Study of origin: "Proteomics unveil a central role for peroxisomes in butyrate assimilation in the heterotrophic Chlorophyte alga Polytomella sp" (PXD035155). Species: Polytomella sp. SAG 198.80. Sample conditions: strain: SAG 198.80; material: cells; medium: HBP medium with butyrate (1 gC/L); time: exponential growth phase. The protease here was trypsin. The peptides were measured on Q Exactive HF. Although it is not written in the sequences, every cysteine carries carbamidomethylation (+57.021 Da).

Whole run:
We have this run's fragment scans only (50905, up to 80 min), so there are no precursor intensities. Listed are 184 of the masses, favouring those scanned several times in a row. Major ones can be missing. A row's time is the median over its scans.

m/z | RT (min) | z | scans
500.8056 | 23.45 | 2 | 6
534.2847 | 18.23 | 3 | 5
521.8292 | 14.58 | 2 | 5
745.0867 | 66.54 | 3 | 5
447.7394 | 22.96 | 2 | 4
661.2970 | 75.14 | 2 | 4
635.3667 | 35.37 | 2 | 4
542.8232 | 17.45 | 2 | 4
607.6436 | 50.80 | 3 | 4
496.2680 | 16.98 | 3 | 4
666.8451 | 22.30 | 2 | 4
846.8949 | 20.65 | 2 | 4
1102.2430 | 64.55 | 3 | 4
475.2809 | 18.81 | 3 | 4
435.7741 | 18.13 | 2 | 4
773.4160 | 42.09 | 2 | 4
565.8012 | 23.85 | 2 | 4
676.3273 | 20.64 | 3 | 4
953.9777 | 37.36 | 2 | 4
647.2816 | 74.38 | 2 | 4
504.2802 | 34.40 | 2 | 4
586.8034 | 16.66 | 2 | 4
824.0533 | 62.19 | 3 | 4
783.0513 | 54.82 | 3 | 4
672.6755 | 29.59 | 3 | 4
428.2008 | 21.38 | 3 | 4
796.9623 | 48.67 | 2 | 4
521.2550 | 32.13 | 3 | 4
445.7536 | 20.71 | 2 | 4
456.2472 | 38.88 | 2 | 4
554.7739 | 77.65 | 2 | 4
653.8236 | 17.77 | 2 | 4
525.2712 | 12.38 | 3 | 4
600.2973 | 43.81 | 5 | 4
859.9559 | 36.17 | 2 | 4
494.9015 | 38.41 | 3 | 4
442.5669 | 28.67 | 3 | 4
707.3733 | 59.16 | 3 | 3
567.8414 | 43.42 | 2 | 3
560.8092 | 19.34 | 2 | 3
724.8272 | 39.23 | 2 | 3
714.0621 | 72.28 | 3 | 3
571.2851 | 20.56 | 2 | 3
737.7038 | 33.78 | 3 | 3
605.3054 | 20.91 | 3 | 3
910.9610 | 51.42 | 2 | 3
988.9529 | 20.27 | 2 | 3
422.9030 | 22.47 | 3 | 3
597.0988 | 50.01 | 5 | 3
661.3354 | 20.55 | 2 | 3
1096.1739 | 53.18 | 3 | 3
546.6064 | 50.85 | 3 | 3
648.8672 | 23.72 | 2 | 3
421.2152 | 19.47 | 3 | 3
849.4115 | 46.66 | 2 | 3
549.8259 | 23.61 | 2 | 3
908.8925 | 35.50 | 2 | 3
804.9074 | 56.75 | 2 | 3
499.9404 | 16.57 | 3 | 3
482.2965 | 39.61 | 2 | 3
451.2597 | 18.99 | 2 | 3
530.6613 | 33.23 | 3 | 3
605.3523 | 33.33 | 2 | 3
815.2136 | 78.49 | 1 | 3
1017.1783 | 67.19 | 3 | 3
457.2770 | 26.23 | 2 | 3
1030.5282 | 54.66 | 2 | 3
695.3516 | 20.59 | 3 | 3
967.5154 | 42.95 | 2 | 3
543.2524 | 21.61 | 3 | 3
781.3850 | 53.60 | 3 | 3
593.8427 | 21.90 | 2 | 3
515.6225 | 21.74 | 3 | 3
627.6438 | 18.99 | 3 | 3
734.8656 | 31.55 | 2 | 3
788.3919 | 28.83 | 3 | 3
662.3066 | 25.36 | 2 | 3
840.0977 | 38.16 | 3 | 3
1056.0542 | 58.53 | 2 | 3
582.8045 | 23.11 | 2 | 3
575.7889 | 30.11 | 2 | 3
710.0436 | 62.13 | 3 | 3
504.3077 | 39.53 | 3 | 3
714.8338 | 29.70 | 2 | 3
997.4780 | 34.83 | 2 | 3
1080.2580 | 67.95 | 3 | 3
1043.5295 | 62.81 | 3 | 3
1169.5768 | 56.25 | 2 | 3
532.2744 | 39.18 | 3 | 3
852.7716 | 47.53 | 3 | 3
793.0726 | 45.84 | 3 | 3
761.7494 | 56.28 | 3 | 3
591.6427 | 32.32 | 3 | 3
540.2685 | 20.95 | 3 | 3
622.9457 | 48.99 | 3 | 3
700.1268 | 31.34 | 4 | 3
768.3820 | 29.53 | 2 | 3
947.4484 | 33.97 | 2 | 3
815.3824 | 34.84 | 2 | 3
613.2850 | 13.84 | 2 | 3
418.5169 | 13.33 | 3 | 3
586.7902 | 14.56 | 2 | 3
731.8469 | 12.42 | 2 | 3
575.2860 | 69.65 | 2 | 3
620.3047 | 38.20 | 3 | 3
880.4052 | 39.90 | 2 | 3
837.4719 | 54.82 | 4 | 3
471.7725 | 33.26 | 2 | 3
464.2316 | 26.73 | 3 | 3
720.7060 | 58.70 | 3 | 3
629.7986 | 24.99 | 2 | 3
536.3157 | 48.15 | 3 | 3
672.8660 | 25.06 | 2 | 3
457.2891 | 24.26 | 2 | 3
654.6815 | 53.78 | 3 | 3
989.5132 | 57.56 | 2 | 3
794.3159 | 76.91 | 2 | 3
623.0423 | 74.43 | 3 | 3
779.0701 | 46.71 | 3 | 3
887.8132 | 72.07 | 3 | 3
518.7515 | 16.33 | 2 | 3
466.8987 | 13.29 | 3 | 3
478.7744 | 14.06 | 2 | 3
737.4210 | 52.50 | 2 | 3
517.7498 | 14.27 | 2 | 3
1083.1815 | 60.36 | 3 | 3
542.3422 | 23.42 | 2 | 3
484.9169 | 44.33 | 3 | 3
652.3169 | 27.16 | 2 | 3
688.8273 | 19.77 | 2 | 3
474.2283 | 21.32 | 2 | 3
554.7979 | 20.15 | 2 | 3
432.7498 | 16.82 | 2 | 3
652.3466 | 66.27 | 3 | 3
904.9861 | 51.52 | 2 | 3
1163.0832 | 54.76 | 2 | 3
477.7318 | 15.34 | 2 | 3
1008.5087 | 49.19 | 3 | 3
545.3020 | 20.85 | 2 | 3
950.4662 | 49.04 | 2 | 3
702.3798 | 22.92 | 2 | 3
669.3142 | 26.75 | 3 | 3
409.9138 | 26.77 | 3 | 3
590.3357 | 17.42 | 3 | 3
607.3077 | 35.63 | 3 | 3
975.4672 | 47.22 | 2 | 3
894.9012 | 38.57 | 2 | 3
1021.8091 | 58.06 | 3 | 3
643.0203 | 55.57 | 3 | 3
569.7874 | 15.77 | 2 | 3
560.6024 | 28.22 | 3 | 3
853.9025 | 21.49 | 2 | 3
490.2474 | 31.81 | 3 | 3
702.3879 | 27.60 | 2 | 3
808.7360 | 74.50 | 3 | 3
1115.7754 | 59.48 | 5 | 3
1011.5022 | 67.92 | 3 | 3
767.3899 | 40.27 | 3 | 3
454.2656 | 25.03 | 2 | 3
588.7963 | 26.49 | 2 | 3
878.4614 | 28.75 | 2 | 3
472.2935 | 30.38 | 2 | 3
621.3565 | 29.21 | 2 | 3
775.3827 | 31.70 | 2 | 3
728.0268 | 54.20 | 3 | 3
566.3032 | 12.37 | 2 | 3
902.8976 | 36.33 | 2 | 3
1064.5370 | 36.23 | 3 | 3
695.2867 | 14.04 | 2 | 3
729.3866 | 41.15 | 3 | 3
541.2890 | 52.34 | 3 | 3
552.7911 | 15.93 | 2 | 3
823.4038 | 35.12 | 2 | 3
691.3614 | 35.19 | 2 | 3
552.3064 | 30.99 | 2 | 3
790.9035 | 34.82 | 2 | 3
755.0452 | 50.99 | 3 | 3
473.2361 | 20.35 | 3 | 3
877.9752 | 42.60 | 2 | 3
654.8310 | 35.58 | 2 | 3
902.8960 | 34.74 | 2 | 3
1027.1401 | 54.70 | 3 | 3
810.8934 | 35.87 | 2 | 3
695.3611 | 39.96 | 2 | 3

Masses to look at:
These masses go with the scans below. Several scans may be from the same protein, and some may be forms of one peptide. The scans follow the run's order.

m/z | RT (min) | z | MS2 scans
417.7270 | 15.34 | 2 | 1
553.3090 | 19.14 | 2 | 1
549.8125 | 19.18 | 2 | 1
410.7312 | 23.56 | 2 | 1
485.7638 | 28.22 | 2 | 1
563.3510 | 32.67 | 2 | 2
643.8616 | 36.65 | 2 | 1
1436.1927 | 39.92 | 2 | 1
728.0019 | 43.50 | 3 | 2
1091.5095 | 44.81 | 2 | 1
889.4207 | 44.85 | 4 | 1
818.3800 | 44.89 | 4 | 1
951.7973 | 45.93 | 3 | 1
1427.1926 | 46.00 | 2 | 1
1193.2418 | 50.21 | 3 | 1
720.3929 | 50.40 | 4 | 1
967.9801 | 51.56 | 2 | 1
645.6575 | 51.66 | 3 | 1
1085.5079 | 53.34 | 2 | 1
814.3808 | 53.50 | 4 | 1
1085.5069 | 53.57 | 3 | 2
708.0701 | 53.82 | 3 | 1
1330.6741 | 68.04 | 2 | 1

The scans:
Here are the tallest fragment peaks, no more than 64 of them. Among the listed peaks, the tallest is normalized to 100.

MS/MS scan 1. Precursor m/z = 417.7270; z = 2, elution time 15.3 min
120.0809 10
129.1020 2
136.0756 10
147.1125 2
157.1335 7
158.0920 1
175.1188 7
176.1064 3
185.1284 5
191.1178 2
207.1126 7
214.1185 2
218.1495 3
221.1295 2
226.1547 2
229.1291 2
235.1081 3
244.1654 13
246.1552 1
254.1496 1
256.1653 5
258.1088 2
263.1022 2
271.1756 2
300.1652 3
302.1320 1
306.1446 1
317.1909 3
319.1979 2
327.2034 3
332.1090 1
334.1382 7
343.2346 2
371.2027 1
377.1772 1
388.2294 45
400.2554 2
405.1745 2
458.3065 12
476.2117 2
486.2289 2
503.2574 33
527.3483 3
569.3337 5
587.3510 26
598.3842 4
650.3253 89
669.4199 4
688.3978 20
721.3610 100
Assignments: 175.1188 = y1+ +R | 246.1552 = y2+ +A | 317.1909 = y3+ +A | 388.2294 = y4+ +A | 503.2574 = y5+ +D | 650.3253 = y6+ +F | 721.3610 = y7+ +A | 185.1284 = b2+ +IA | 158.0920 = y1-NH3+ | 229.1291 = y2-NH3+ | 300.1652 = y3-NH3+ | 371.2027 = y4-NH3+ | 486.2289 = y5-NH3+ | 157.1335 = a2+ | 214.1185 = internal AAA | 235.1081 = internal FD-CO | 258.1088 = internal DAA | 263.1022 = internal FD | 334.1382 = internal AFD | 405.1745 = internal AFDA | 120.0809 = imm. F
Rank 1: IAFDAAAR - 99%
Protein: Peptidase M24 domain-containing protein (PPAR00522_LOCUS16240, A0A7S0V915, Polytomella parva)

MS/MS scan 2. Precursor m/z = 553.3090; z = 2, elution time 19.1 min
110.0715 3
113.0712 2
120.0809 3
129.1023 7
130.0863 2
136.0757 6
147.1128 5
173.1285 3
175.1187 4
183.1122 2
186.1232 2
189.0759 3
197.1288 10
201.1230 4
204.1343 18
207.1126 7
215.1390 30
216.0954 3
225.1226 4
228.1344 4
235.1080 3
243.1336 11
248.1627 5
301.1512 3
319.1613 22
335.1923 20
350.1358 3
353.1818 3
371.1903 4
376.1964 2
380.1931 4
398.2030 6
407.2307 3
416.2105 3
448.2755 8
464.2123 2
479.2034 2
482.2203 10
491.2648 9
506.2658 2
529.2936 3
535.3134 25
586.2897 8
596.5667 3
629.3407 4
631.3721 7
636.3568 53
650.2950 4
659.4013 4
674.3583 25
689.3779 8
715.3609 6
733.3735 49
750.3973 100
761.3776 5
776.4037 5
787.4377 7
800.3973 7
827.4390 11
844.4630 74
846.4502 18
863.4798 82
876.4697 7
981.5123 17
Assignments: 147.1128 = y1+ +K | 248.1627 = y2+ +T | 335.1923 = y3+ +S | 448.2755 = y4+ +L | 535.3134 = y5+ +S | 636.3568 = y6+ +T | 750.3973 = y7+ +N | 863.4798 = y8+ +L | 243.1336 = b2+ +EL | 129.1023 = y1-H2O+ | 130.0863 = y1-NH3+ | 733.3735 = y7-NH3+ | 846.4502 = y8-NH3+ | 225.1226 = b2-H2O+ | 215.1390 = a2+ | 173.1285 = internal SL-CO | 183.1122 = internal SL-H2O | 201.1230 = internal SL | 228.1344 = internal LN | 416.2105 = internal LNTS
Rank 1: ELLNTSLSTK - 99%
Protein: Peptidase M24 domain-containing protein (PPAR00522_LOCUS16240, A0A7S0V915, Polytomella parva)

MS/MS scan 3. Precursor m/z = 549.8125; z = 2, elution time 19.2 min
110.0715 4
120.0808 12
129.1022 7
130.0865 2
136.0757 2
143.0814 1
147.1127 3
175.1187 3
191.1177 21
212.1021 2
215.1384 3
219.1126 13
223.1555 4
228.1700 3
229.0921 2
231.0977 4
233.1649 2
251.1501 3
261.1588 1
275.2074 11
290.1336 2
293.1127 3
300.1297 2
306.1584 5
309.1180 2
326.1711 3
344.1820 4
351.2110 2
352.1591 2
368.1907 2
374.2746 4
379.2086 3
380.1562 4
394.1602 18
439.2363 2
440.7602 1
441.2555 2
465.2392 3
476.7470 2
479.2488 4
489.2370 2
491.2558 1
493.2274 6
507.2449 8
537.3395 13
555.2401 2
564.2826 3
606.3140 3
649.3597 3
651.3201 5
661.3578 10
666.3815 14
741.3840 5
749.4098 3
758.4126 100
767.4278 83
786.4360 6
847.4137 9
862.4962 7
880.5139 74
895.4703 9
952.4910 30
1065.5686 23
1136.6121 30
Assignments: 147.1127 = y1+ +K | 275.2074 = y2+ +K | 374.2746 = y3+ +V | 537.3395 = y4+ +Y | 666.3815 = y5+ +E | 767.4278 = y6+ +T | 880.5139 = y7+ +L | 440.7602 = y7++ | 219.1126 = b2+ +AF | 129.1022 = y1-H2O+ | 130.0865 = y1-NH3+ | 649.3597 = y5-NH3+ | 862.4962 = y7-H2O+ | 191.1177 = a2+ | 215.1384 = internal LT | 228.1700 = internal VK | 231.0977 = internal TE | 233.1649 = internal FL-CO | 261.1588 = internal FL | 293.1127 = internal EY | 326.1711 = internal LTE-H2O | 344.1820 = internal LTE | 394.1602 = internal TEY | 493.2274 = internal TEYV | 507.2449 = internal LTEY | 120.0808 = imm. F | 136.0757 = imm. Y
Rank 1: AFLTEYVKK - 99%
Protein: cytochrome-c oxidase (PPAR00522_LOCUS13761, A0A7S0V2N7, Polytomella parva)

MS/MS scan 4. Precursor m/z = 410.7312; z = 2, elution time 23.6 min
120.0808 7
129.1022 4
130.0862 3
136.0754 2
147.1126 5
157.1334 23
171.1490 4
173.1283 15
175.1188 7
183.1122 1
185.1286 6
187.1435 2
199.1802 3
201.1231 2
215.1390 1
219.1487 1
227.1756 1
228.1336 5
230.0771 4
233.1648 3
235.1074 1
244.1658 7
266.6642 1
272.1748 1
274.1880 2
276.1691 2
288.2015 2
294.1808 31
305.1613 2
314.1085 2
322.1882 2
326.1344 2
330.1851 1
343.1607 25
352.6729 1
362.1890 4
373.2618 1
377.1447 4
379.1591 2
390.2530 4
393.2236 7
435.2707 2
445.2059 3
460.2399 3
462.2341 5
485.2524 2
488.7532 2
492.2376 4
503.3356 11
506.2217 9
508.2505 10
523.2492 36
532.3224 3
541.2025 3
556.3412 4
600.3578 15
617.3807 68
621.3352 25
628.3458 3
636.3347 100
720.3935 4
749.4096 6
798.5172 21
Assignments: 147.1126 = y1+ +K | 294.1808 = y2+ +F | 523.2492 = y4+ +ND | 636.3347 = y5+ +L | 185.1286 = b2+ +AL | 129.1022 = y1-H2O+ | 130.0862 = y1-NH3+ | 276.1691 = y2-H2O+ | 506.2217 = y4-NH3+ | 157.1334 = a2+ | 199.1802 = internal LL-CO | 227.1756 = internal LL | 228.1336 = internal LN | 230.0771 = internal ND | 343.1607 = internal LND | 377.1447 = internal NDF | 120.0808 = imm. F
Rank 1: ALLNDFK - 98%
Protein: Peptidase M24 domain-containing protein (PPAR00522_LOCUS16240, A0A7S0V915, Polytomella parva)

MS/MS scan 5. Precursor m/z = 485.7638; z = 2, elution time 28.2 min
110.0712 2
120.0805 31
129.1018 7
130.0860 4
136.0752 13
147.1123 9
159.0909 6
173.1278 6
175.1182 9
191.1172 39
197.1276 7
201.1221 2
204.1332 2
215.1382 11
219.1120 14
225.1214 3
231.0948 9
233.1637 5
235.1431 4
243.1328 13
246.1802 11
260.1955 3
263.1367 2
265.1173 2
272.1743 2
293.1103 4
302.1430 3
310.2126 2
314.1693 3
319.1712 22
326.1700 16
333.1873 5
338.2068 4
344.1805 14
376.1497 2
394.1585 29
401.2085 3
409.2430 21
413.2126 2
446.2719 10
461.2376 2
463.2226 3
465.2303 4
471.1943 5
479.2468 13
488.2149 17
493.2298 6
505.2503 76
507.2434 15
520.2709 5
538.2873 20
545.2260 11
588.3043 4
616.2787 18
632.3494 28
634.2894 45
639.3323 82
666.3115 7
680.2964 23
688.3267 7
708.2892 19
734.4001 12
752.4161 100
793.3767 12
Relative to scan 3, this peptide measures about 128.10 Da lighter. The peaks in common include scan 3's b2+ and y1+. Shifted by that mass: that scan's y3+ to 246.1802 (y2+ here), y4+ to 409.2430 (y3+ here), y5+ to 538.2873 (y4+ here), y6+ to 639.3323 (y5+ here), y7+ to 752.4161 (y6+ here).
Assignments: 147.1123 = y1+ +K | 246.1802 = y2+ +V | 409.2430 = y3+ +Y | 538.2873 = y4+ +E | 639.3323 = y5+ +T | 752.4161 = y6+ +L | 219.1120 = b2+ +AF | 129.1018 = y1-H2O+ | 130.0860 = y1-NH3+ | 520.2709 = y4-H2O+ | 734.4001 = y6-H2O+ | 191.1172 = a2+ | 197.1276 = internal LT-H2O | 215.1382 = internal LT | 231.0948 = internal TE | 235.1431 = internal YV-CO | 263.1367 = internal YV | 265.1173 = internal EY-CO | 293.1103 = internal EY | 326.1700 = internal LTE-H2O | 344.1805 = internal LTE | 376.1497 = internal TEY-H2O | 394.1585 = internal TEY | 493.2298 = internal TEYV | 507.2434 = internal LTEY | 120.0805 = imm. F | 136.0752 = imm. Y
Rank 1: AFLTEYVK - 99%
Protein: cytochrome-c oxidase (PPAR00522_LOCUS13761, A0A7S0V2N7, Polytomella parva)

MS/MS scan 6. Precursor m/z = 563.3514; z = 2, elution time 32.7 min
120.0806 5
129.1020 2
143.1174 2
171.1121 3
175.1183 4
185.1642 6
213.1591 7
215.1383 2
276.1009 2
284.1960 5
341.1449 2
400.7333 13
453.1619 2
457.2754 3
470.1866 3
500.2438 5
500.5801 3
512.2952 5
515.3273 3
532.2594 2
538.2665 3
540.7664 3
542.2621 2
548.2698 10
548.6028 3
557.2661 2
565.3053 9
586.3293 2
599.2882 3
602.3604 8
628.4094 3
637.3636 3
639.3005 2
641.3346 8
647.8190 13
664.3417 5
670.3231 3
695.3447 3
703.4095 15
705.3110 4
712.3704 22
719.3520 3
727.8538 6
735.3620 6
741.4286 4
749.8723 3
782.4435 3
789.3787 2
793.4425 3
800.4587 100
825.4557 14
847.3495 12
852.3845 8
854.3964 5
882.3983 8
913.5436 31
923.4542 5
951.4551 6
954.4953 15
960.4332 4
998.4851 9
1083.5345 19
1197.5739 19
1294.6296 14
Assignments: 175.1183 = y1+ +R | 602.3604 = y5+ | 703.4095 = y6+ +T | 800.4587 = y7+ +P | 400.7333 = y7++ | 913.5436 = y8+ +L | 457.2754 = y8++ | 213.1591 = b2+ +LV | 782.4435 = y7-H2O+ | 185.1642 = a2+
Rank 1: LVLPTNTLVR - 99%
Protein: cytochrome-c oxidase (PPAR00522_LOCUS13761, A0A7S0V2N7, Polytomella parva)

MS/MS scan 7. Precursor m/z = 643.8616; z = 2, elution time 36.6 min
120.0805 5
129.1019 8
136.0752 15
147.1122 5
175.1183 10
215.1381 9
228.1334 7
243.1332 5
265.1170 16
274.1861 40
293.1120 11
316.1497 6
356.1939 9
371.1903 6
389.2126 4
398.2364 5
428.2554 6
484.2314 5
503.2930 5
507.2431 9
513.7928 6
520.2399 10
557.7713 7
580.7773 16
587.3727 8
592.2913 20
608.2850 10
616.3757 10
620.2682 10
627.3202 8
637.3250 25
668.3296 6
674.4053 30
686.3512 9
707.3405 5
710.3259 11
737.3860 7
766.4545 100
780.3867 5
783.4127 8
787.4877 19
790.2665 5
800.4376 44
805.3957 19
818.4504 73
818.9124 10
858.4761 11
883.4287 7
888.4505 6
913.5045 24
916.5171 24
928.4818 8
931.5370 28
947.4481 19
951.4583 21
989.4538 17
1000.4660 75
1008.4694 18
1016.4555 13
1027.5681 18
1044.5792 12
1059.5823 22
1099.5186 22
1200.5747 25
Assignments: 175.1183 = y1+ +R | 503.2930 = y4+ +TIN | 616.3757 = y5+ +L | 818.4504 = y6+ +W(ox) | 931.5370 = y7+ +I | 1059.5823 = y8+ +Q | 228.1334 = b2+ +LN | 356.1939 = b3+ +Q | 800.4376 = y6-H2O+
Rank 1: LNQIW(ox)LTINR - 90%
Protein: cytochrome-c oxidase (PPAR00522_LOCUS13761, A0A7S0V2N7, Polytomella parva)

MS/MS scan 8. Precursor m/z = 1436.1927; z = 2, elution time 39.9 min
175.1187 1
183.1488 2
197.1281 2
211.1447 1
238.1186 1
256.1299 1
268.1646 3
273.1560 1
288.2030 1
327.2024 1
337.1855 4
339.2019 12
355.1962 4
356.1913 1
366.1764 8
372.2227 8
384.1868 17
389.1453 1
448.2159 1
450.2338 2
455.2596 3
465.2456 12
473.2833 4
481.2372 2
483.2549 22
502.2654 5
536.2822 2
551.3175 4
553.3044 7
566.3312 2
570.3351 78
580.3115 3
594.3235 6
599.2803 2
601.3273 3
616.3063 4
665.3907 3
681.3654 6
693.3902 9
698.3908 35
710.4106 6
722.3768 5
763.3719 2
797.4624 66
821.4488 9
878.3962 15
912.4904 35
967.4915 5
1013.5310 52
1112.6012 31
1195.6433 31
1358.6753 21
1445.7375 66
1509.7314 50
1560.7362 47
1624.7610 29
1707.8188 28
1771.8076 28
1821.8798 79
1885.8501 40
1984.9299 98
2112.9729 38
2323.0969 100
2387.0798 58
Assignments: 175.1187 = y1+ +R | 288.2030 = y2+ +L | 473.2833 = y4+ +GQ | 570.3351 = y5+ +P | 698.3908 = y6+ +Q | 797.4624 = y7+ +V | 912.4904 = y8+ +D | 1013.5310 = y9+ +T | 1112.6012 = y10+ +V | 1509.7314 = y13+ +SYM(ox) | 1624.7610 = y14+ +D | 1885.8501 = y16+ +NF | 197.1281 = b2+ +VP | 268.1646 = b3+ +A | 355.1962 = b4+ +S | 483.2549 = b5+ +Q | 580.3115 = b6+ +P | 693.3902 = b7+ +I | 821.4488 = b8+ +Q | 553.3044 = y5-NH3+ | 681.3654 = y6-NH3+ | 1195.6433 = y11-CH4SO+ | 1445.7375 = y13-CH4SO+ | 1707.8188 = y15-CH4SO+ | 1821.8798 = y16-CH4SO+ | 1984.9299 = y17-CH4SO+ | 337.1855 = b4-H2O+ | 465.2456 = b5-H2O+ | 967.4915 = b9-NH3+ | 327.2024 = a4+ | 455.2596 = a5+ | 183.1488 = internal PI-CO | 211.1447 = internal PI | 238.1186 = internal PAS-H2O | 256.1299 = internal PAS | 339.2019 = internal QPI | 384.1868 = internal PASQ | 481.2372 = internal PASQP | 502.2654 = internal PIQY | 594.3235 = internal PASQPI | 616.3063 = internal PIQYN | 763.3719 = internal PIQYNF
Rank 1: VPASQPIQYNFDSYM(ox)VTDVQPGQLR with an M+2 precursor - 98%
Protein: cytochrome-c oxidase (PPAR00522_LOCUS13761, A0A7S0V2N7, Polytomella parva)

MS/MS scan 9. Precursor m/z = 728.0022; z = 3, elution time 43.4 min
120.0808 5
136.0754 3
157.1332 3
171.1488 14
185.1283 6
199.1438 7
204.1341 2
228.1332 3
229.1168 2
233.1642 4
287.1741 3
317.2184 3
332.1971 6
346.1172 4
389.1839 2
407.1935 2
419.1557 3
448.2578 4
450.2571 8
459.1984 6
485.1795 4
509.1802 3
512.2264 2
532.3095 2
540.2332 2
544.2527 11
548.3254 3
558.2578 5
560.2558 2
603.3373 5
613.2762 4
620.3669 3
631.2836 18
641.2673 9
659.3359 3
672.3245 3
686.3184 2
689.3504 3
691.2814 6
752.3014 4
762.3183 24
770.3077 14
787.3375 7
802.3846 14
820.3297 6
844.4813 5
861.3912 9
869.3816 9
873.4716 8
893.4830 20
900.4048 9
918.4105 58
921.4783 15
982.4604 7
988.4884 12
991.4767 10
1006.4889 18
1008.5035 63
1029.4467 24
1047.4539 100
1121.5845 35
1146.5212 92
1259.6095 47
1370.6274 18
Assignments: 407.1935 = y3+ +EMK | 544.2527 = y4+ +H | 631.2836 = y5+ +S | 762.3183 = y6+ +M | 861.3912 = y7+ +V | 918.4105 = y8+ +G | 1047.4539 = y9+ +E | 1146.5212 = y10+ +V | 1259.6095 = y11+ +L | 199.1438 = b2+ +VV | 389.1839 = y3-H2O+ | 613.2762 = y5-H2O+ | 900.4048 = y8-H2O+ | 1029.4467 = y9-H2O+ | 1370.6274 = y12-NH3+ | 171.1488 = a2+ | 229.1168 = internal VE | 346.1172 = internal GCQ | 459.1984 = internal GCQL | 485.1795 = internal MSHE | 509.1802 = internal YGCQ | 136.0754 = imm. Y
Rank 1: VVESYGCQLVEGVMSHEMK - 99%
Protein: Peptidase M24 domain-containing protein (PPAR00522_LOCUS16240, A0A7S0V915, Polytomella parva)

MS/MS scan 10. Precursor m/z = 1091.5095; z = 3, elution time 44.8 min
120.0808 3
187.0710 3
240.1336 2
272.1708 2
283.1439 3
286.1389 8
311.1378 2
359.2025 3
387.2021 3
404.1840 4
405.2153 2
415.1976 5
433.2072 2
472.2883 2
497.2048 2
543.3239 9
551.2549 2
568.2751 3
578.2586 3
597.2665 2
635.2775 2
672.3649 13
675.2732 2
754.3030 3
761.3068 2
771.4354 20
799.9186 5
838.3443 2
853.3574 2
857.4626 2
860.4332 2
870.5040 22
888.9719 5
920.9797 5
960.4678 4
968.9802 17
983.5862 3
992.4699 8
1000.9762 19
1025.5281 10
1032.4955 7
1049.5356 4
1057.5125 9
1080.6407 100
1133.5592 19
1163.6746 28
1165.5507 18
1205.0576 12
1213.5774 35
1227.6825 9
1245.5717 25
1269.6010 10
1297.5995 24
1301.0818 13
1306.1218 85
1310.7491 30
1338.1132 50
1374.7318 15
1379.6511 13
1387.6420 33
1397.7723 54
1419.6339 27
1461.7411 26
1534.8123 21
Assignments: 272.1708 = y2+ +PR | 359.2025 = y3+ +S | 472.2883 = y4+ +I | 543.3239 = y5+ +A | 672.3649 = y6+ +E | 771.4354 = y7+ +V | 870.5040 = y8+ +V | 983.5862 = y9+ +I | 1080.6407 = y10+ +P | 1227.6825 = y11+ +M(ox) | 1374.7318 = y12+ +F | 799.9186 = y14++ +HS | 920.9797 = y17++ +GAN | 1000.9762 = y18++ +C | 1057.5125 = y19++ +I | 1165.5507 = y21++ +SE | 1245.5717 = y22++ +C | 1338.1132 = y24++ +GQ | 1419.6339 = y25++ +Y | 187.0710 = b2+ +EG | 286.1389 = b3+ +V | 433.2072 = b4+ +F | 1163.6746 = y11-CH4SO+ | 1310.7491 = y12-CH4SO+ | 1397.7723 = y13-CH4SO+ | 888.9719 = y17-CH4SO++ | 968.9802 = y18-CH4SO++ | 992.4699 = y18-NH3++ | 1025.5281 = y19-CH4SO++ | 1133.5592 = y21-CH4SO++ | 1213.5774 = y22-CH4SO++ | 1301.0818 = y23-NH3++ | 1306.1218 = y24-CH4SO++ | 1387.6420 = y25-CH4SO++ | 415.1976 = b4-H2O+ | 578.2586 = b5-H2O+ | 635.2775 = b6-H2O+ | 405.2153 = a4+ | 283.1439 = internal FY-CO | 311.1378 = internal FY | 120.0808 = imm. F
Rank 1: EGVFYGQCSEICGANHSFM(ox)PIVVEAISPR with an M+2 precursor - 99%
Protein: cytochrome-c oxidase (PPAR00522_LOCUS13761, A0A7S0V2N7, Polytomella parva)

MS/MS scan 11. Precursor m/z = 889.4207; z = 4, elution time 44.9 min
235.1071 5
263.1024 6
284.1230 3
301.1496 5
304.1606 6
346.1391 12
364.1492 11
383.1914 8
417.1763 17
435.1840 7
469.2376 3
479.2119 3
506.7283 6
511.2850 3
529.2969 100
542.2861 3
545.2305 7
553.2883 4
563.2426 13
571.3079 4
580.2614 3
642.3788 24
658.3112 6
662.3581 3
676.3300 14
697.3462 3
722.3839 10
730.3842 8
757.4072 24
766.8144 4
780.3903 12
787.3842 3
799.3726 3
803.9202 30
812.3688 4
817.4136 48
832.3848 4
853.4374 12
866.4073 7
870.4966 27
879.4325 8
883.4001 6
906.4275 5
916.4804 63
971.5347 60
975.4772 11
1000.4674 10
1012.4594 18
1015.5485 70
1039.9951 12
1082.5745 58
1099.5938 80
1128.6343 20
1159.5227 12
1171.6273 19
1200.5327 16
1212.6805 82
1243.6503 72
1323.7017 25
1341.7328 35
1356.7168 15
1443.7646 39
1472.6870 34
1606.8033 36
Assignments: 730.3842 = y7+ | 817.4136 = y8+ +S | 916.4804 = y9+ +V | 1015.5485 = y10+ +V | 1128.6343 = y11+ +I | 1243.6503 = y12+ +D | 1443.7646 = y14+ +SI | 722.3839 = y14++ | 803.9202 = y15++ +Y | 975.4772 = y18++ +DEV | 1039.9951 = y19++ +E | 1000.4674 = b9+ | 1200.5327 = b11+ +AE | 469.2376 = internal PDQK | 479.2119 = internal EVYS | 697.3462 = internal PDQKVE
Rank 1: TSPDQKVEDAEFEEDEVYSIDIVVSSGEGKPR - 90%
Protein: Peptidase M24 domain-containing protein (PPAR00522_LOCUS16240, A0A7S0V915, Polytomella parva)

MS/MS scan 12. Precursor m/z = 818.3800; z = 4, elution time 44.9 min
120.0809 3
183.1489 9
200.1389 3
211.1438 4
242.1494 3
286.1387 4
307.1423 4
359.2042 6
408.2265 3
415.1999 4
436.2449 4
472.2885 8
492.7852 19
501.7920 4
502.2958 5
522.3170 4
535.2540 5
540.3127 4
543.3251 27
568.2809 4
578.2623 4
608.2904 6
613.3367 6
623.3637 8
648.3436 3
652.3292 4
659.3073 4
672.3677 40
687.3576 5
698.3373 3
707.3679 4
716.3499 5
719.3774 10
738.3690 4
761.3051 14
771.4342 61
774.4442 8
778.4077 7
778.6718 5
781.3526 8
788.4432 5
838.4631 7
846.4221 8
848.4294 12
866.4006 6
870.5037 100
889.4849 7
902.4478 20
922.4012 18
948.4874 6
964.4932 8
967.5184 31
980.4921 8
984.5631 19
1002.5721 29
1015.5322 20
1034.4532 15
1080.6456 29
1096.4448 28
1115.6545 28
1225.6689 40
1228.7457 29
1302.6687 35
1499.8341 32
Assignments: 359.2042 = y3+ +SPR | 472.2885 = y4+ +I | 543.3251 = y5+ +A | 672.3677 = y6+ +E | 771.4342 = y7+ +V | 870.5037 = y8+ +V | 1080.6456 = y10+ +PI | 286.1387 = b3+ +EGV | 781.3526 = b7+ | 848.4294 = y15-NH3++ | 415.1999 = b4-H2O+ | 578.2623 = b5-H2O+ | 120.0809 = imm. F
Rank 1: EGVFYGQCSEICGANHSFM(ox)PIVVEAISPR - 90%
Protein: cytochrome-c oxidase (PPAR00522_LOCUS13761, A0A7S0V2N7, Polytomella parva)

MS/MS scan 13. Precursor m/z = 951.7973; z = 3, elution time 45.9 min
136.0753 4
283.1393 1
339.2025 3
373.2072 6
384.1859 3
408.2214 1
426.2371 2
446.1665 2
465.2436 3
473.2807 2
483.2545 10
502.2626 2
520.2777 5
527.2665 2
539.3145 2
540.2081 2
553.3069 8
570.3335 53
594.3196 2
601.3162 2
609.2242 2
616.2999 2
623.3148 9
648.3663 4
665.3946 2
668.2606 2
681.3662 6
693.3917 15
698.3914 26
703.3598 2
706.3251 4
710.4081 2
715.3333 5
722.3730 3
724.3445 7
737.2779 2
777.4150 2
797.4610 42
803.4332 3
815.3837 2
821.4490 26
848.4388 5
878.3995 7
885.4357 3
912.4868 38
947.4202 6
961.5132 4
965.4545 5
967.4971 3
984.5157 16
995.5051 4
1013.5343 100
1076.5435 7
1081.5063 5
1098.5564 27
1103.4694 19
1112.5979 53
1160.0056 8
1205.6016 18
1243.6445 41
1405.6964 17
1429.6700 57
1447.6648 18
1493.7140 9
Assignments: 473.2807 = y4+ | 570.3335 = y5+ +P | 698.3914 = y6+ +Q | 797.4610 = y7+ +V | 912.4868 = y8+ +D | 1013.5343 = y9+ +T | 1112.5979 = y10+ +V | 1243.6445 = y11+ +M | 483.2545 = b5+ | 693.3917 = b7+ +PI | 821.4490 = b8+ +Q | 984.5157 = b9+ +Y | 1098.5564 = b10+ +N | 553.3069 = y5-NH3+ | 681.3662 = y6-NH3+ | 465.2436 = b5-H2O+ | 803.4332 = b8-H2O+ | 1429.6700 = b13-H2O+ | 665.3946 = a7+ | 283.1393 = internal QPG | 339.2025 = internal QPI | 384.1859 = internal PASQ | 502.2626 = internal PIQY | 540.2081 = internal YNFD | 594.3196 = internal PASQPI | 136.0753 = imm. Y
Rank 1: VPASQPIQYNFDSYMVTDVQPGQLR - 98%
Protein: cytochrome-c oxidase (PPAR00522_LOCUS13761, A0A7S0V2N7, Polytomella parva)

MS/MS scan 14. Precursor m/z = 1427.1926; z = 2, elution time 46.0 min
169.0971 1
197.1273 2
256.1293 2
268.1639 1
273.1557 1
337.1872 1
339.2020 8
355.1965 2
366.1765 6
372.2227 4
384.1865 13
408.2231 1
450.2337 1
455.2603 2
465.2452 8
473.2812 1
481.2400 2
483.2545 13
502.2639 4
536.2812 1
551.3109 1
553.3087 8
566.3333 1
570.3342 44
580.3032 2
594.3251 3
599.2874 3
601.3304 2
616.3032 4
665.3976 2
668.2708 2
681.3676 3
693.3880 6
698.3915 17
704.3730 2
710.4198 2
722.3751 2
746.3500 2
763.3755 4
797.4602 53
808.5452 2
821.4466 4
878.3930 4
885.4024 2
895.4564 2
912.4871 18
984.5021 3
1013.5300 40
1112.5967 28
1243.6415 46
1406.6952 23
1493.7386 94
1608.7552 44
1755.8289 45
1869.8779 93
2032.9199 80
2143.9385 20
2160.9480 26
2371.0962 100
Same neutral mass as scan 13, in a different charge state and at about the same time. The peaks in common include scan 13's y4+, y5+, y6+, y7+, y8+, y9+, y10+ and y11+.
Assignments: 473.2812 = y4+ | 570.3342 = y5+ +P | 698.3915 = y6+ +Q | 797.4602 = y7+ +V | 912.4871 = y8+ +D | 1013.5300 = y9+ +T | 1112.5967 = y10+ +V | 1243.6415 = y11+ +M | 1406.6952 = y12+ +Y | 1493.7386 = y13+ +S | 1608.7552 = y14+ +D | 1755.8289 = y15+ +F | 1869.8779 = y16+ +N | 2032.9199 = y17+ +Y | 2371.0962 = y20+ +PIQ | 197.1273 = b2+ +VP | 268.1639 = b3+ +A | 355.1965 = b4+ +S | 483.2545 = b5+ +Q | 580.3032 = b6+ +P | 693.3880 = b7+ +I | 821.4466 = b8+ +Q | 984.5021 = b9+ +Y | 553.3087 = y5-NH3+ | 681.3676 = y6-NH3+ | 895.4564 = y8-NH3+ | 2143.9385 = y18-NH3+ | 337.1872 = b4-H2O+ | 465.2452 = b5-H2O+ | 455.2603 = a5+ | 665.3976 = a7+ | 169.0971 = internal PA | 256.1293 = internal PAS | 339.2020 = internal QPI | 384.1865 = internal PASQ | 481.2400 = internal PASQP | 502.2639 = internal PIQY | 594.3251 = internal PASQPI | 616.3032 = internal PIQYN | 763.3755 = internal PIQYNF
Rank 1: VPASQPIQYNFDSYMVTDVQPGQLR - 99%
Protein: cytochrome-c oxidase (PPAR00522_LOCUS13761, A0A7S0V2N7, Polytomella parva)

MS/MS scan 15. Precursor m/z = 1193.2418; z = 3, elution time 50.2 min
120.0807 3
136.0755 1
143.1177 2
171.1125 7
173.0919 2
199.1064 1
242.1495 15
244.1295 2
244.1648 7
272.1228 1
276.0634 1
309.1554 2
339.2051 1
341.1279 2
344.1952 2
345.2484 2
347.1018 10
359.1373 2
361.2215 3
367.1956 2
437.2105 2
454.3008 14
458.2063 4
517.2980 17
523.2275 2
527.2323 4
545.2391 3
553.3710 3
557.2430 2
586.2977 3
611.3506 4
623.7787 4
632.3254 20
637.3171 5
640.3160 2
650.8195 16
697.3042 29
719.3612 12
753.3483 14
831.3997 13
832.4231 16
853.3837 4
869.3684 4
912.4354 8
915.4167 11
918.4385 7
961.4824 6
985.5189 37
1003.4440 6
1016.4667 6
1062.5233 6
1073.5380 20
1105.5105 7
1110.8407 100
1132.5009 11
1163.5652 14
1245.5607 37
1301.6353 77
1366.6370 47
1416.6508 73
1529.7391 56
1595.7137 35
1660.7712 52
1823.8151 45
Assignments: 345.2484 = y3+ +VVK | 517.2980 = y5+ +GD | 632.3254 = y6+ +N(deam) | 719.3612 = y7+ +S | 961.4824 = y9+ +EL | 1062.5233 = y10+ +T | 1163.5652 = y11+ +T | 1366.6370 = y26++ | 171.1125 = b2+ +GI | 242.1495 = b3+ +A | 143.1177 = a2+ | 120.0807 = imm. F
Rank 1: GIAFPTCVSINGVVGHFSPTEEDTTELSN(deam)GDVVK - 90%
Protein: Peptidase M24 domain-containing protein (PPAR00522_LOCUS16240, A0A7S0V915, Polytomella parva)

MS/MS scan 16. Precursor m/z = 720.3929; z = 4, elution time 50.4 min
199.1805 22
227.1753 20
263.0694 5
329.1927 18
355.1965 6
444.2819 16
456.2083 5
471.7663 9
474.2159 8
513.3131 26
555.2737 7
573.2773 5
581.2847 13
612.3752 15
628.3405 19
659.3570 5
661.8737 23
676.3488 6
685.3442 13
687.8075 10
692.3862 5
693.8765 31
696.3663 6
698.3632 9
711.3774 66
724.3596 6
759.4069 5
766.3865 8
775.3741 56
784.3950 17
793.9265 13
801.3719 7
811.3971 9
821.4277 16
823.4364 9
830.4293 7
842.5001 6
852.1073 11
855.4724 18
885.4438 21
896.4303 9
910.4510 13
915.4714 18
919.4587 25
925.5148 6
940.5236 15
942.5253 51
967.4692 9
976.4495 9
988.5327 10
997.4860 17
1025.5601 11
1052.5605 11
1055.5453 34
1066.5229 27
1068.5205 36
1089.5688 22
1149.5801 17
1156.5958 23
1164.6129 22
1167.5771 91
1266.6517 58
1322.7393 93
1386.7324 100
Assignments: no ion series assigned
Rank 1: no reliable match

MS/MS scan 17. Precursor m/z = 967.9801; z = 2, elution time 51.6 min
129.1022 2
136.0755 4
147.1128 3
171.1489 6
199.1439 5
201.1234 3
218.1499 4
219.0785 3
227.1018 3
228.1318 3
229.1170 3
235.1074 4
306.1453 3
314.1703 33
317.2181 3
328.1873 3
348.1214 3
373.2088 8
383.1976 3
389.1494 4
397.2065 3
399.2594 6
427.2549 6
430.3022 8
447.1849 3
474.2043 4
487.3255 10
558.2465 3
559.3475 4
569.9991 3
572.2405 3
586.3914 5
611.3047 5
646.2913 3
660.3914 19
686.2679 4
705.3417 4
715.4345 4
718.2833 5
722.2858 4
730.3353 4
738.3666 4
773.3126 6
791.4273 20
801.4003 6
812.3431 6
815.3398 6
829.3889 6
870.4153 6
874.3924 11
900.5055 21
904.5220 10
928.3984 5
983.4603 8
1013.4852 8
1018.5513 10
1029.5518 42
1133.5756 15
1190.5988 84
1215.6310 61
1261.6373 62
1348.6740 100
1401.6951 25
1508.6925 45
Assignments: 147.1128 = y1+ +K | 218.1499 = y2+ +A | 317.2181 = y3+ +V | 430.3022 = y4+ +L | 559.3475 = y5+ +E | 660.3914 = y6+ +T | 791.4273 = y7+ +M | 904.5220 = y8+ +L | 1018.5513 = y9+ +N | 1133.5756 = y10+ +D | 1190.5988 = y11+ +G | 1261.6373 = y12+ +A | 1348.6740 = y13+ +S | 1508.6925 = y14+ +C | 199.1439 = b2+ +VV | 314.1703 = b3+ +D | 427.2549 = b4+ +L | 129.1022 = y1-H2O+ | 201.1234 = y2-NH3+ | 171.1489 = a2+ | 399.2594 = a4+ | 228.1318 = internal NL | 229.1170 = internal DL | 328.1873 = internal VDL | 389.1494 = internal DLC | 474.2043 = internal DNLM
Rank 1: VVDLCSAGDNLMTELVAK - 99%
Protein: Peptidase M24 domain-containing protein (PPAR00522_LOCUS16240, A0A7S0V915, Polytomella parva)

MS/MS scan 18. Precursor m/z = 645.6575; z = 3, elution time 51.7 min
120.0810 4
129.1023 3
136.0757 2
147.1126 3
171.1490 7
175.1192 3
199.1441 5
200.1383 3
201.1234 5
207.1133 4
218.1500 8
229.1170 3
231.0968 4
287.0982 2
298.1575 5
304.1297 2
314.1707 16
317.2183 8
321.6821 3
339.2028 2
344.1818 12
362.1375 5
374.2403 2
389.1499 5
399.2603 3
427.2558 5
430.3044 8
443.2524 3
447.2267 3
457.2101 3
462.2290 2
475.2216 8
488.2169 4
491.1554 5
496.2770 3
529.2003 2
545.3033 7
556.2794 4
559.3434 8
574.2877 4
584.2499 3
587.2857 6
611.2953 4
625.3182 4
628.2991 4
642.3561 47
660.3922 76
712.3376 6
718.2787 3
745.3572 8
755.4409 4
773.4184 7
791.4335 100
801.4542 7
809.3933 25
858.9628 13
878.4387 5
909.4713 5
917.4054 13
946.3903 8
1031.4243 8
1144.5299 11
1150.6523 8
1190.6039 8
Same neutral mass as scan 17, at another charge and at about the same time. Shared peaks include scan 17's y1+, y2+, y3+, y4+, y5+, y6+, y7+ and y11+.
Assignments: 147.1126 = y1+ +K | 218.1500 = y2+ +A | 317.2183 = y3+ +V | 430.3044 = y4+ +L | 559.3434 = y5+ +E | 660.3922 = y6+ +T | 791.4335 = y7+ +M | 1190.6039 = y11+ | 199.1441 = b2+ +VV | 314.1707 = b3+ +D | 427.2558 = b4+ +L | 587.2857 = b5+ +C | 745.3572 = b7+ +SA | 917.4054 = b9+ +GD | 1144.5299 = b11+ +NL | 129.1023 = y1-H2O+ | 200.1383 = y2-H2O+ | 201.1234 = y2-NH3+ | 773.4184 = y7-H2O+ | 171.1490 = a2+ | 399.2603 = a4+ | 229.1170 = internal DL | 231.0968 = internal TE | 287.0982 = internal GDN | 344.1818 = internal TEL | 362.1375 = internal MTE | 389.1499 = internal DLC | 443.2524 = internal TELV | 475.2216 = internal LMTE | 488.2169 = internal VDLC
Rank 1: VVDLCSAGDNLMTELVAK - 99%
Protein: Peptidase M24 domain-containing protein (PPAR00522_LOCUS16240, A0A7S0V915, Polytomella parva)

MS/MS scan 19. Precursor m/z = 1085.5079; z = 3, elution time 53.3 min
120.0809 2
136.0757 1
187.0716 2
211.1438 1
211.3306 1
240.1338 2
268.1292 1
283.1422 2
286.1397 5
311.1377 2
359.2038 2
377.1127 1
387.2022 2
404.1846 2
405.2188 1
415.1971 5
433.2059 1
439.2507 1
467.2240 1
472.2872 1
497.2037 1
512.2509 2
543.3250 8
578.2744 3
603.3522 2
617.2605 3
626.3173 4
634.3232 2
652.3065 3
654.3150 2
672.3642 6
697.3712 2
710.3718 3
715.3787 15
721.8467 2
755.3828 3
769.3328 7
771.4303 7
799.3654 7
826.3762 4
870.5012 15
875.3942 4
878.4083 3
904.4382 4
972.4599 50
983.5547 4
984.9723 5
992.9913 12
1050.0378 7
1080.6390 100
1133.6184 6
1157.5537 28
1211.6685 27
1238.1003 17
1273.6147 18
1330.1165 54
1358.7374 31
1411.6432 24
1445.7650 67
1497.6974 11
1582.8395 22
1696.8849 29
Compared with scan 12, this peptide measures about 15.99 Da lighter. Recurring here: scan 12's b3+, y3+, y4+, y5+, y6+, y7+, y8+ and y10+.
Assignments: 359.2038 = y3+ +SPR | 472.2872 = y4+ +I | 543.3250 = y5+ +A | 672.3642 = y6+ +E | 771.4303 = y7+ +V | 870.5012 = y8+ +V | 1080.6390 = y10+ +PI | 1211.6685 = y11+ +M | 1358.7374 = y12+ +F | 1445.7650 = y13+ +S | 1582.8395 = y14+ +H | 1696.8849 = y15+ +N | 992.9913 = y18++ +CGA | 1157.5537 = y21++ +SEI | 1330.1165 = y24++ +GQC | 1411.6432 = y25++ +Y | 187.0716 = b2+ +EG | 286.1397 = b3+ +V | 433.2059 = b4+ +F | 268.1292 = b3-H2O+ | 415.1971 = b4-H2O+ | 211.1438 = internal PI | 283.1422 = internal FY-CO | 311.1377 = internal FY | 377.1127 = internal CSE | 467.2240 = internal GVFY | 120.0809 = imm. F | 136.0757 = imm. Y
Rank 1: EGVFYGQCSEICGANHSFMPIVVEAISPR - 99%
Protein: cytochrome-c oxidase (PPAR00522_LOCUS13761, A0A7S0V2N7, Polytomella parva)

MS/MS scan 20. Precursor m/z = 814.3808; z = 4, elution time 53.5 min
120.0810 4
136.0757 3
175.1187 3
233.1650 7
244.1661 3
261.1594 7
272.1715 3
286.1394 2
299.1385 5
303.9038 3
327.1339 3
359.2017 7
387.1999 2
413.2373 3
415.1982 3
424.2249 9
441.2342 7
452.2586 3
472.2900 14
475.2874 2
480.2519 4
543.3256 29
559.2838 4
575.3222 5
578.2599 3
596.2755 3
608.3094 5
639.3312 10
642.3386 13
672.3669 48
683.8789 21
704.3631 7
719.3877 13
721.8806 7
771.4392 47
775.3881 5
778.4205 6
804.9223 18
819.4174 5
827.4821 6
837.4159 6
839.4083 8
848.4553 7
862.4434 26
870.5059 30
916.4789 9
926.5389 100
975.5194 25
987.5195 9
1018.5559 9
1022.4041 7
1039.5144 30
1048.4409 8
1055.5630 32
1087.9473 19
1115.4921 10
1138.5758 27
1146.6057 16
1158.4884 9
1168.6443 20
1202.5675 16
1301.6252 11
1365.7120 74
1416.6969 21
The same neutral mass as scan 19, in a different charge state and at about the same time. Recurring here: that scan's b3+, y3+, y4+, y5+, y6+, y7+ and y8+.
Assignments: 175.1187 = y1+ +R | 272.1715 = y2+ +P | 359.2017 = y3+ +S | 472.2900 = y4+ +I | 543.3256 = y5+ +A | 672.3669 = y6+ +E | 771.4392 = y7+ +V | 870.5059 = y8+ +V | 1301.6252 = y23++ | 286.1394 = b3+ +EGV | 596.2755 = b5+ +FY | 1022.4041 = b18++ | 1087.9473 = b19++ +M | 415.1982 = b4-H2O+ | 578.2599 = b5-H2O+ | 413.2373 = internal VEAI | 120.0810 = imm. F | 136.0757 = imm. Y
Rank 1: EGVFYGQCSEICGANHSFMPIVVEAISPR - 90%
Protein: cytochrome-c oxidase (PPAR00522_LOCUS13761, A0A7S0V2N7, Polytomella parva)

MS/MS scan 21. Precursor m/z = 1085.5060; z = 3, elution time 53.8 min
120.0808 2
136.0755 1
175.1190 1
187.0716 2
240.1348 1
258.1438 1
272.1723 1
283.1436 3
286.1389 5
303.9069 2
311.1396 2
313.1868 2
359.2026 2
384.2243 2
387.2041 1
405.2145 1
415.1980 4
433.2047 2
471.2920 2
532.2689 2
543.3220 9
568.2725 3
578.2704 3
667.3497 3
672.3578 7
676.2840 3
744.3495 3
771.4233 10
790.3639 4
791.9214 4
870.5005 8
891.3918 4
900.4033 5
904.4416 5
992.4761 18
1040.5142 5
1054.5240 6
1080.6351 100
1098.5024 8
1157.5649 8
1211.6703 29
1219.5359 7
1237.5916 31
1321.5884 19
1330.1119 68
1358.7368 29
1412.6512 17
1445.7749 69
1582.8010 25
The same neutral mass as scan 20, at another charge and at about the same time. The peaks in common include that scan's b3+, y1+, y2+, y3+, y5+, y6+, y7+ and y8+.
Assignments: 175.1190 = y1+ +R | 272.1723 = y2+ +P | 359.2026 = y3+ +S | 543.3220 = y5+ +AI | 672.3578 = y6+ +E | 771.4233 = y7+ +V | 870.5005 = y8+ +V | 1080.6351 = y10+ +PI | 1211.6703 = y11+ +M | 1358.7368 = y12+ +F | 1445.7749 = y13+ +S | 791.9214 = y14++ +H | 1157.5649 = y21++ | 1237.5916 = y22++ +C | 1330.1119 = y24++ +GQ | 187.0716 = b2+ +EG | 286.1389 = b3+ +V | 433.2047 = b4+ +F | 1040.5142 = y19-H2O++ | 1321.5884 = y24-NH3++ | 415.1980 = b4-H2O+ | 578.2704 = b5-H2O+ | 258.1438 = a3+ | 405.2145 = a4+ | 283.1436 = internal FY-CO | 311.1396 = internal FY | 120.0808 = imm. F | 136.0755 = imm. Y
Rank 1: EGVFYGQCSEICGANHSFMPIVVEAISPR - 99%
Protein: cytochrome-c oxidase (PPAR00522_LOCUS13761, A0A7S0V2N7, Polytomella parva)

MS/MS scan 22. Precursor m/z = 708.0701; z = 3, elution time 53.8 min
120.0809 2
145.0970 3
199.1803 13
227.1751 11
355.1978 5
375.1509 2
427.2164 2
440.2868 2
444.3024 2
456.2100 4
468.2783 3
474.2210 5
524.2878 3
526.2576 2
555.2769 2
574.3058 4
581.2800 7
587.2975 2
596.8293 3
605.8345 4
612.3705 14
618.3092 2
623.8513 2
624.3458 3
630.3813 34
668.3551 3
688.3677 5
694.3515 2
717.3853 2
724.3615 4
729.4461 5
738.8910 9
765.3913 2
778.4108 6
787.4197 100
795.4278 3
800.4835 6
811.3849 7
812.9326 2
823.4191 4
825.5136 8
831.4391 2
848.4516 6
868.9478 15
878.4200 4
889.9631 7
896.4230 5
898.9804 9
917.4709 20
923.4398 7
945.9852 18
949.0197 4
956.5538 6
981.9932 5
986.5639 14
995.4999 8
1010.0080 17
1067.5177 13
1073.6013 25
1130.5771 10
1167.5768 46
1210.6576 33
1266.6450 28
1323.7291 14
Assignments: 630.3813 = y6+ | 729.4461 = y7+ +V | 800.4835 = y8+ +A | 986.5639 = y9+ +W | 1073.6013 = y10+ +S | 1210.6576 = y11+ +H | 605.8345 = y11++ | 1323.7291 = y12+ +I | 812.9326 = y15++ +SDV | 848.4516 = y16++ +A | 898.9804 = y17++ +T | 227.1751 = b2+ +LL | 612.3705 = y6-H2O+ | 596.8293 = y11-H2O++ | 889.9631 = y17-H2O++ | 688.3677 = b13-H2O++ | 199.1803 = a2+ | 375.1509 = internal TASD
Rank 1: LLVTASDVIHSWAVP(ox)SLGIK - 70%; or another sequence or form - 30%
Protein: cytochrome-c oxidase (PPAR00522_LOCUS13761, A0A7S0V2N7, Polytomella parva), if the peptide is right

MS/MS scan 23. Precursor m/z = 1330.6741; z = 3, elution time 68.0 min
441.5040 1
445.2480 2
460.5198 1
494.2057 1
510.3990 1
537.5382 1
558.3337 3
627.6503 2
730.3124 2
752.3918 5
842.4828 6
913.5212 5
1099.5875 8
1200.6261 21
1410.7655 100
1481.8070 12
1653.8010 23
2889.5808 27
Assignments: 445.2480 = y4+ | 558.3337 = y5+ +I | 842.4828 = y8+ +ANV | 913.5212 = y9+ +A | 1099.5875 = y11+ +GE | 1200.6261 = y12+ +T | 1410.7655 = y14+ +PI | 1481.8070 = y15+ +A | 494.2057 = internal LGCY
Rank 1: IDLGCYIDGFAAVVANTVVVQEGDAPITGEAANVIQAAR with an M+2 precursor - 50%; or IDLGCYIDGFAAVVAN(deam)TVVVQEGDAPITGEAANVIQAAR with an M+1 precursor - 10%; or another sequence or form - 40%
Protein: Peptidase M24 domain-containing protein (PPAR00522_LOCUS16240, A0A7S0V915, Polytomella parva), if the peptide is right

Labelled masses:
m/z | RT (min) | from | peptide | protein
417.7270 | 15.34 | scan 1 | IAFDAAAR | Peptidase M24 domain-containing protein (A0A7S0V915)
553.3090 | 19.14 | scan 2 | ELLNTSLSTK | Peptidase M24 domain-containing protein (A0A7S0V915)
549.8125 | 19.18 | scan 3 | AFLTEYVKK | cytochrome-c oxidase (A0A7S0V2N7)
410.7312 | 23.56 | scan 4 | ALLNDFK | Peptidase M24 domain-containing protein (A0A7S0V915)
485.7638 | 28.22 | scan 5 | AFLTEYVK | cytochrome-c oxidase (A0A7S0V2N7)
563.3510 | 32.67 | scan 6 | LVLPTNTLVR | cytochrome-c oxidase (A0A7S0V2N7)
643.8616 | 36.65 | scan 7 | LNQIW(ox)LTINR | cytochrome-c oxidase (A0A7S0V2N7)
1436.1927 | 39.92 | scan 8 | VPASQPIQYNFDSYM(ox)VTDVQPGQLR with an M+2 precursor | cytochrome-c oxidase (A0A7S0V2N7)
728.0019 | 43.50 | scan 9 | VVESYGCQLVEGVMSHEMK | Peptidase M24 domain-containing protein (A0A7S0V915)
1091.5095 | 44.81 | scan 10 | EGVFYGQCSEICGANHSFM(ox)PIVVEAISPR with an M+2 precursor | cytochrome-c oxidase (A0A7S0V2N7)
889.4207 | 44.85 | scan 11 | TSPDQKVEDAEFEEDEVYSIDIVVSSGEGKPR | Peptidase M24 domain-containing protein (A0A7S0V915)
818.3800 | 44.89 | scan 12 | EGVFYGQCSEICGANHSFM(ox)PIVVEAISPR | cytochrome-c oxidase (A0A7S0V2N7)
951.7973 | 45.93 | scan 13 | VPASQPIQYNFDSYMVTDVQPGQLR | cytochrome-c oxidase (A0A7S0V2N7)
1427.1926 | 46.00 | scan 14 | VPASQPIQYNFDSYMVTDVQPGQLR | cytochrome-c oxidase (A0A7S0V2N7)
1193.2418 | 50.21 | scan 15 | GIAFPTCVSINGVVGHFSPTEEDTTELSN(deam)GDVVK | Peptidase M24 domain-containing protein (A0A7S0V915)
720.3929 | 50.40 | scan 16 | unlabelled | -
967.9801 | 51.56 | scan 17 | VVDLCSAGDNLMTELVAK | Peptidase M24 domain-containing protein (A0A7S0V915)
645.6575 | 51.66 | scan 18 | VVDLCSAGDNLMTELVAK | Peptidase M24 domain-containing protein (A0A7S0V915)
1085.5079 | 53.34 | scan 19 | EGVFYGQCSEICGANHSFMPIVVEAISPR | cytochrome-c oxidase (A0A7S0V2N7)
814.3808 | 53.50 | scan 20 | EGVFYGQCSEICGANHSFMPIVVEAISPR | cytochrome-c oxidase (A0A7S0V2N7)
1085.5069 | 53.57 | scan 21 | EGVFYGQCSEICGANHSFMPIVVEAISPR | cytochrome-c oxidase (A0A7S0V2N7)
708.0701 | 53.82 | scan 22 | LLVTASDVIHSWAVP(ox)SLGIK (uncertain) | cytochrome-c oxidase (A0A7S0V2N7), if the peptide is right
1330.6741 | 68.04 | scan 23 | IDLGCYIDGFAAVVANTVVVQEGDAPITGEAANVIQAAR with an M+2 precursor (only a guess) | Peptidase M24 domain-containing protein (A0A7S0V915), if the peptide is right

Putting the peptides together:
- Scans 1, 2, 4, 9, 11, 15, 17 and 18: 7 peptides of Peptidase M24 domain-containing protein (PPAR00522_LOCUS16240, A0A7S0V915, Polytomella parva). These scans cover residues 48-65, 75-108, 148-155, 173-191, 205-236, 281-287 and 360-369 of its 388 residues. Scan 23 may belong here too.
- Scans 3, 5, 6, 7, 8, 10, 12, 13, 14, 19, 20 and 21: 6 peptides of cytochrome-c oxidase (PPAR00522_LOCUS13761, A0A7S0V2N7, Polytomella parva). These scans cover residues 34-58, 66-75 and 103-150 of its 153 residues. Scan 22 may belong here too.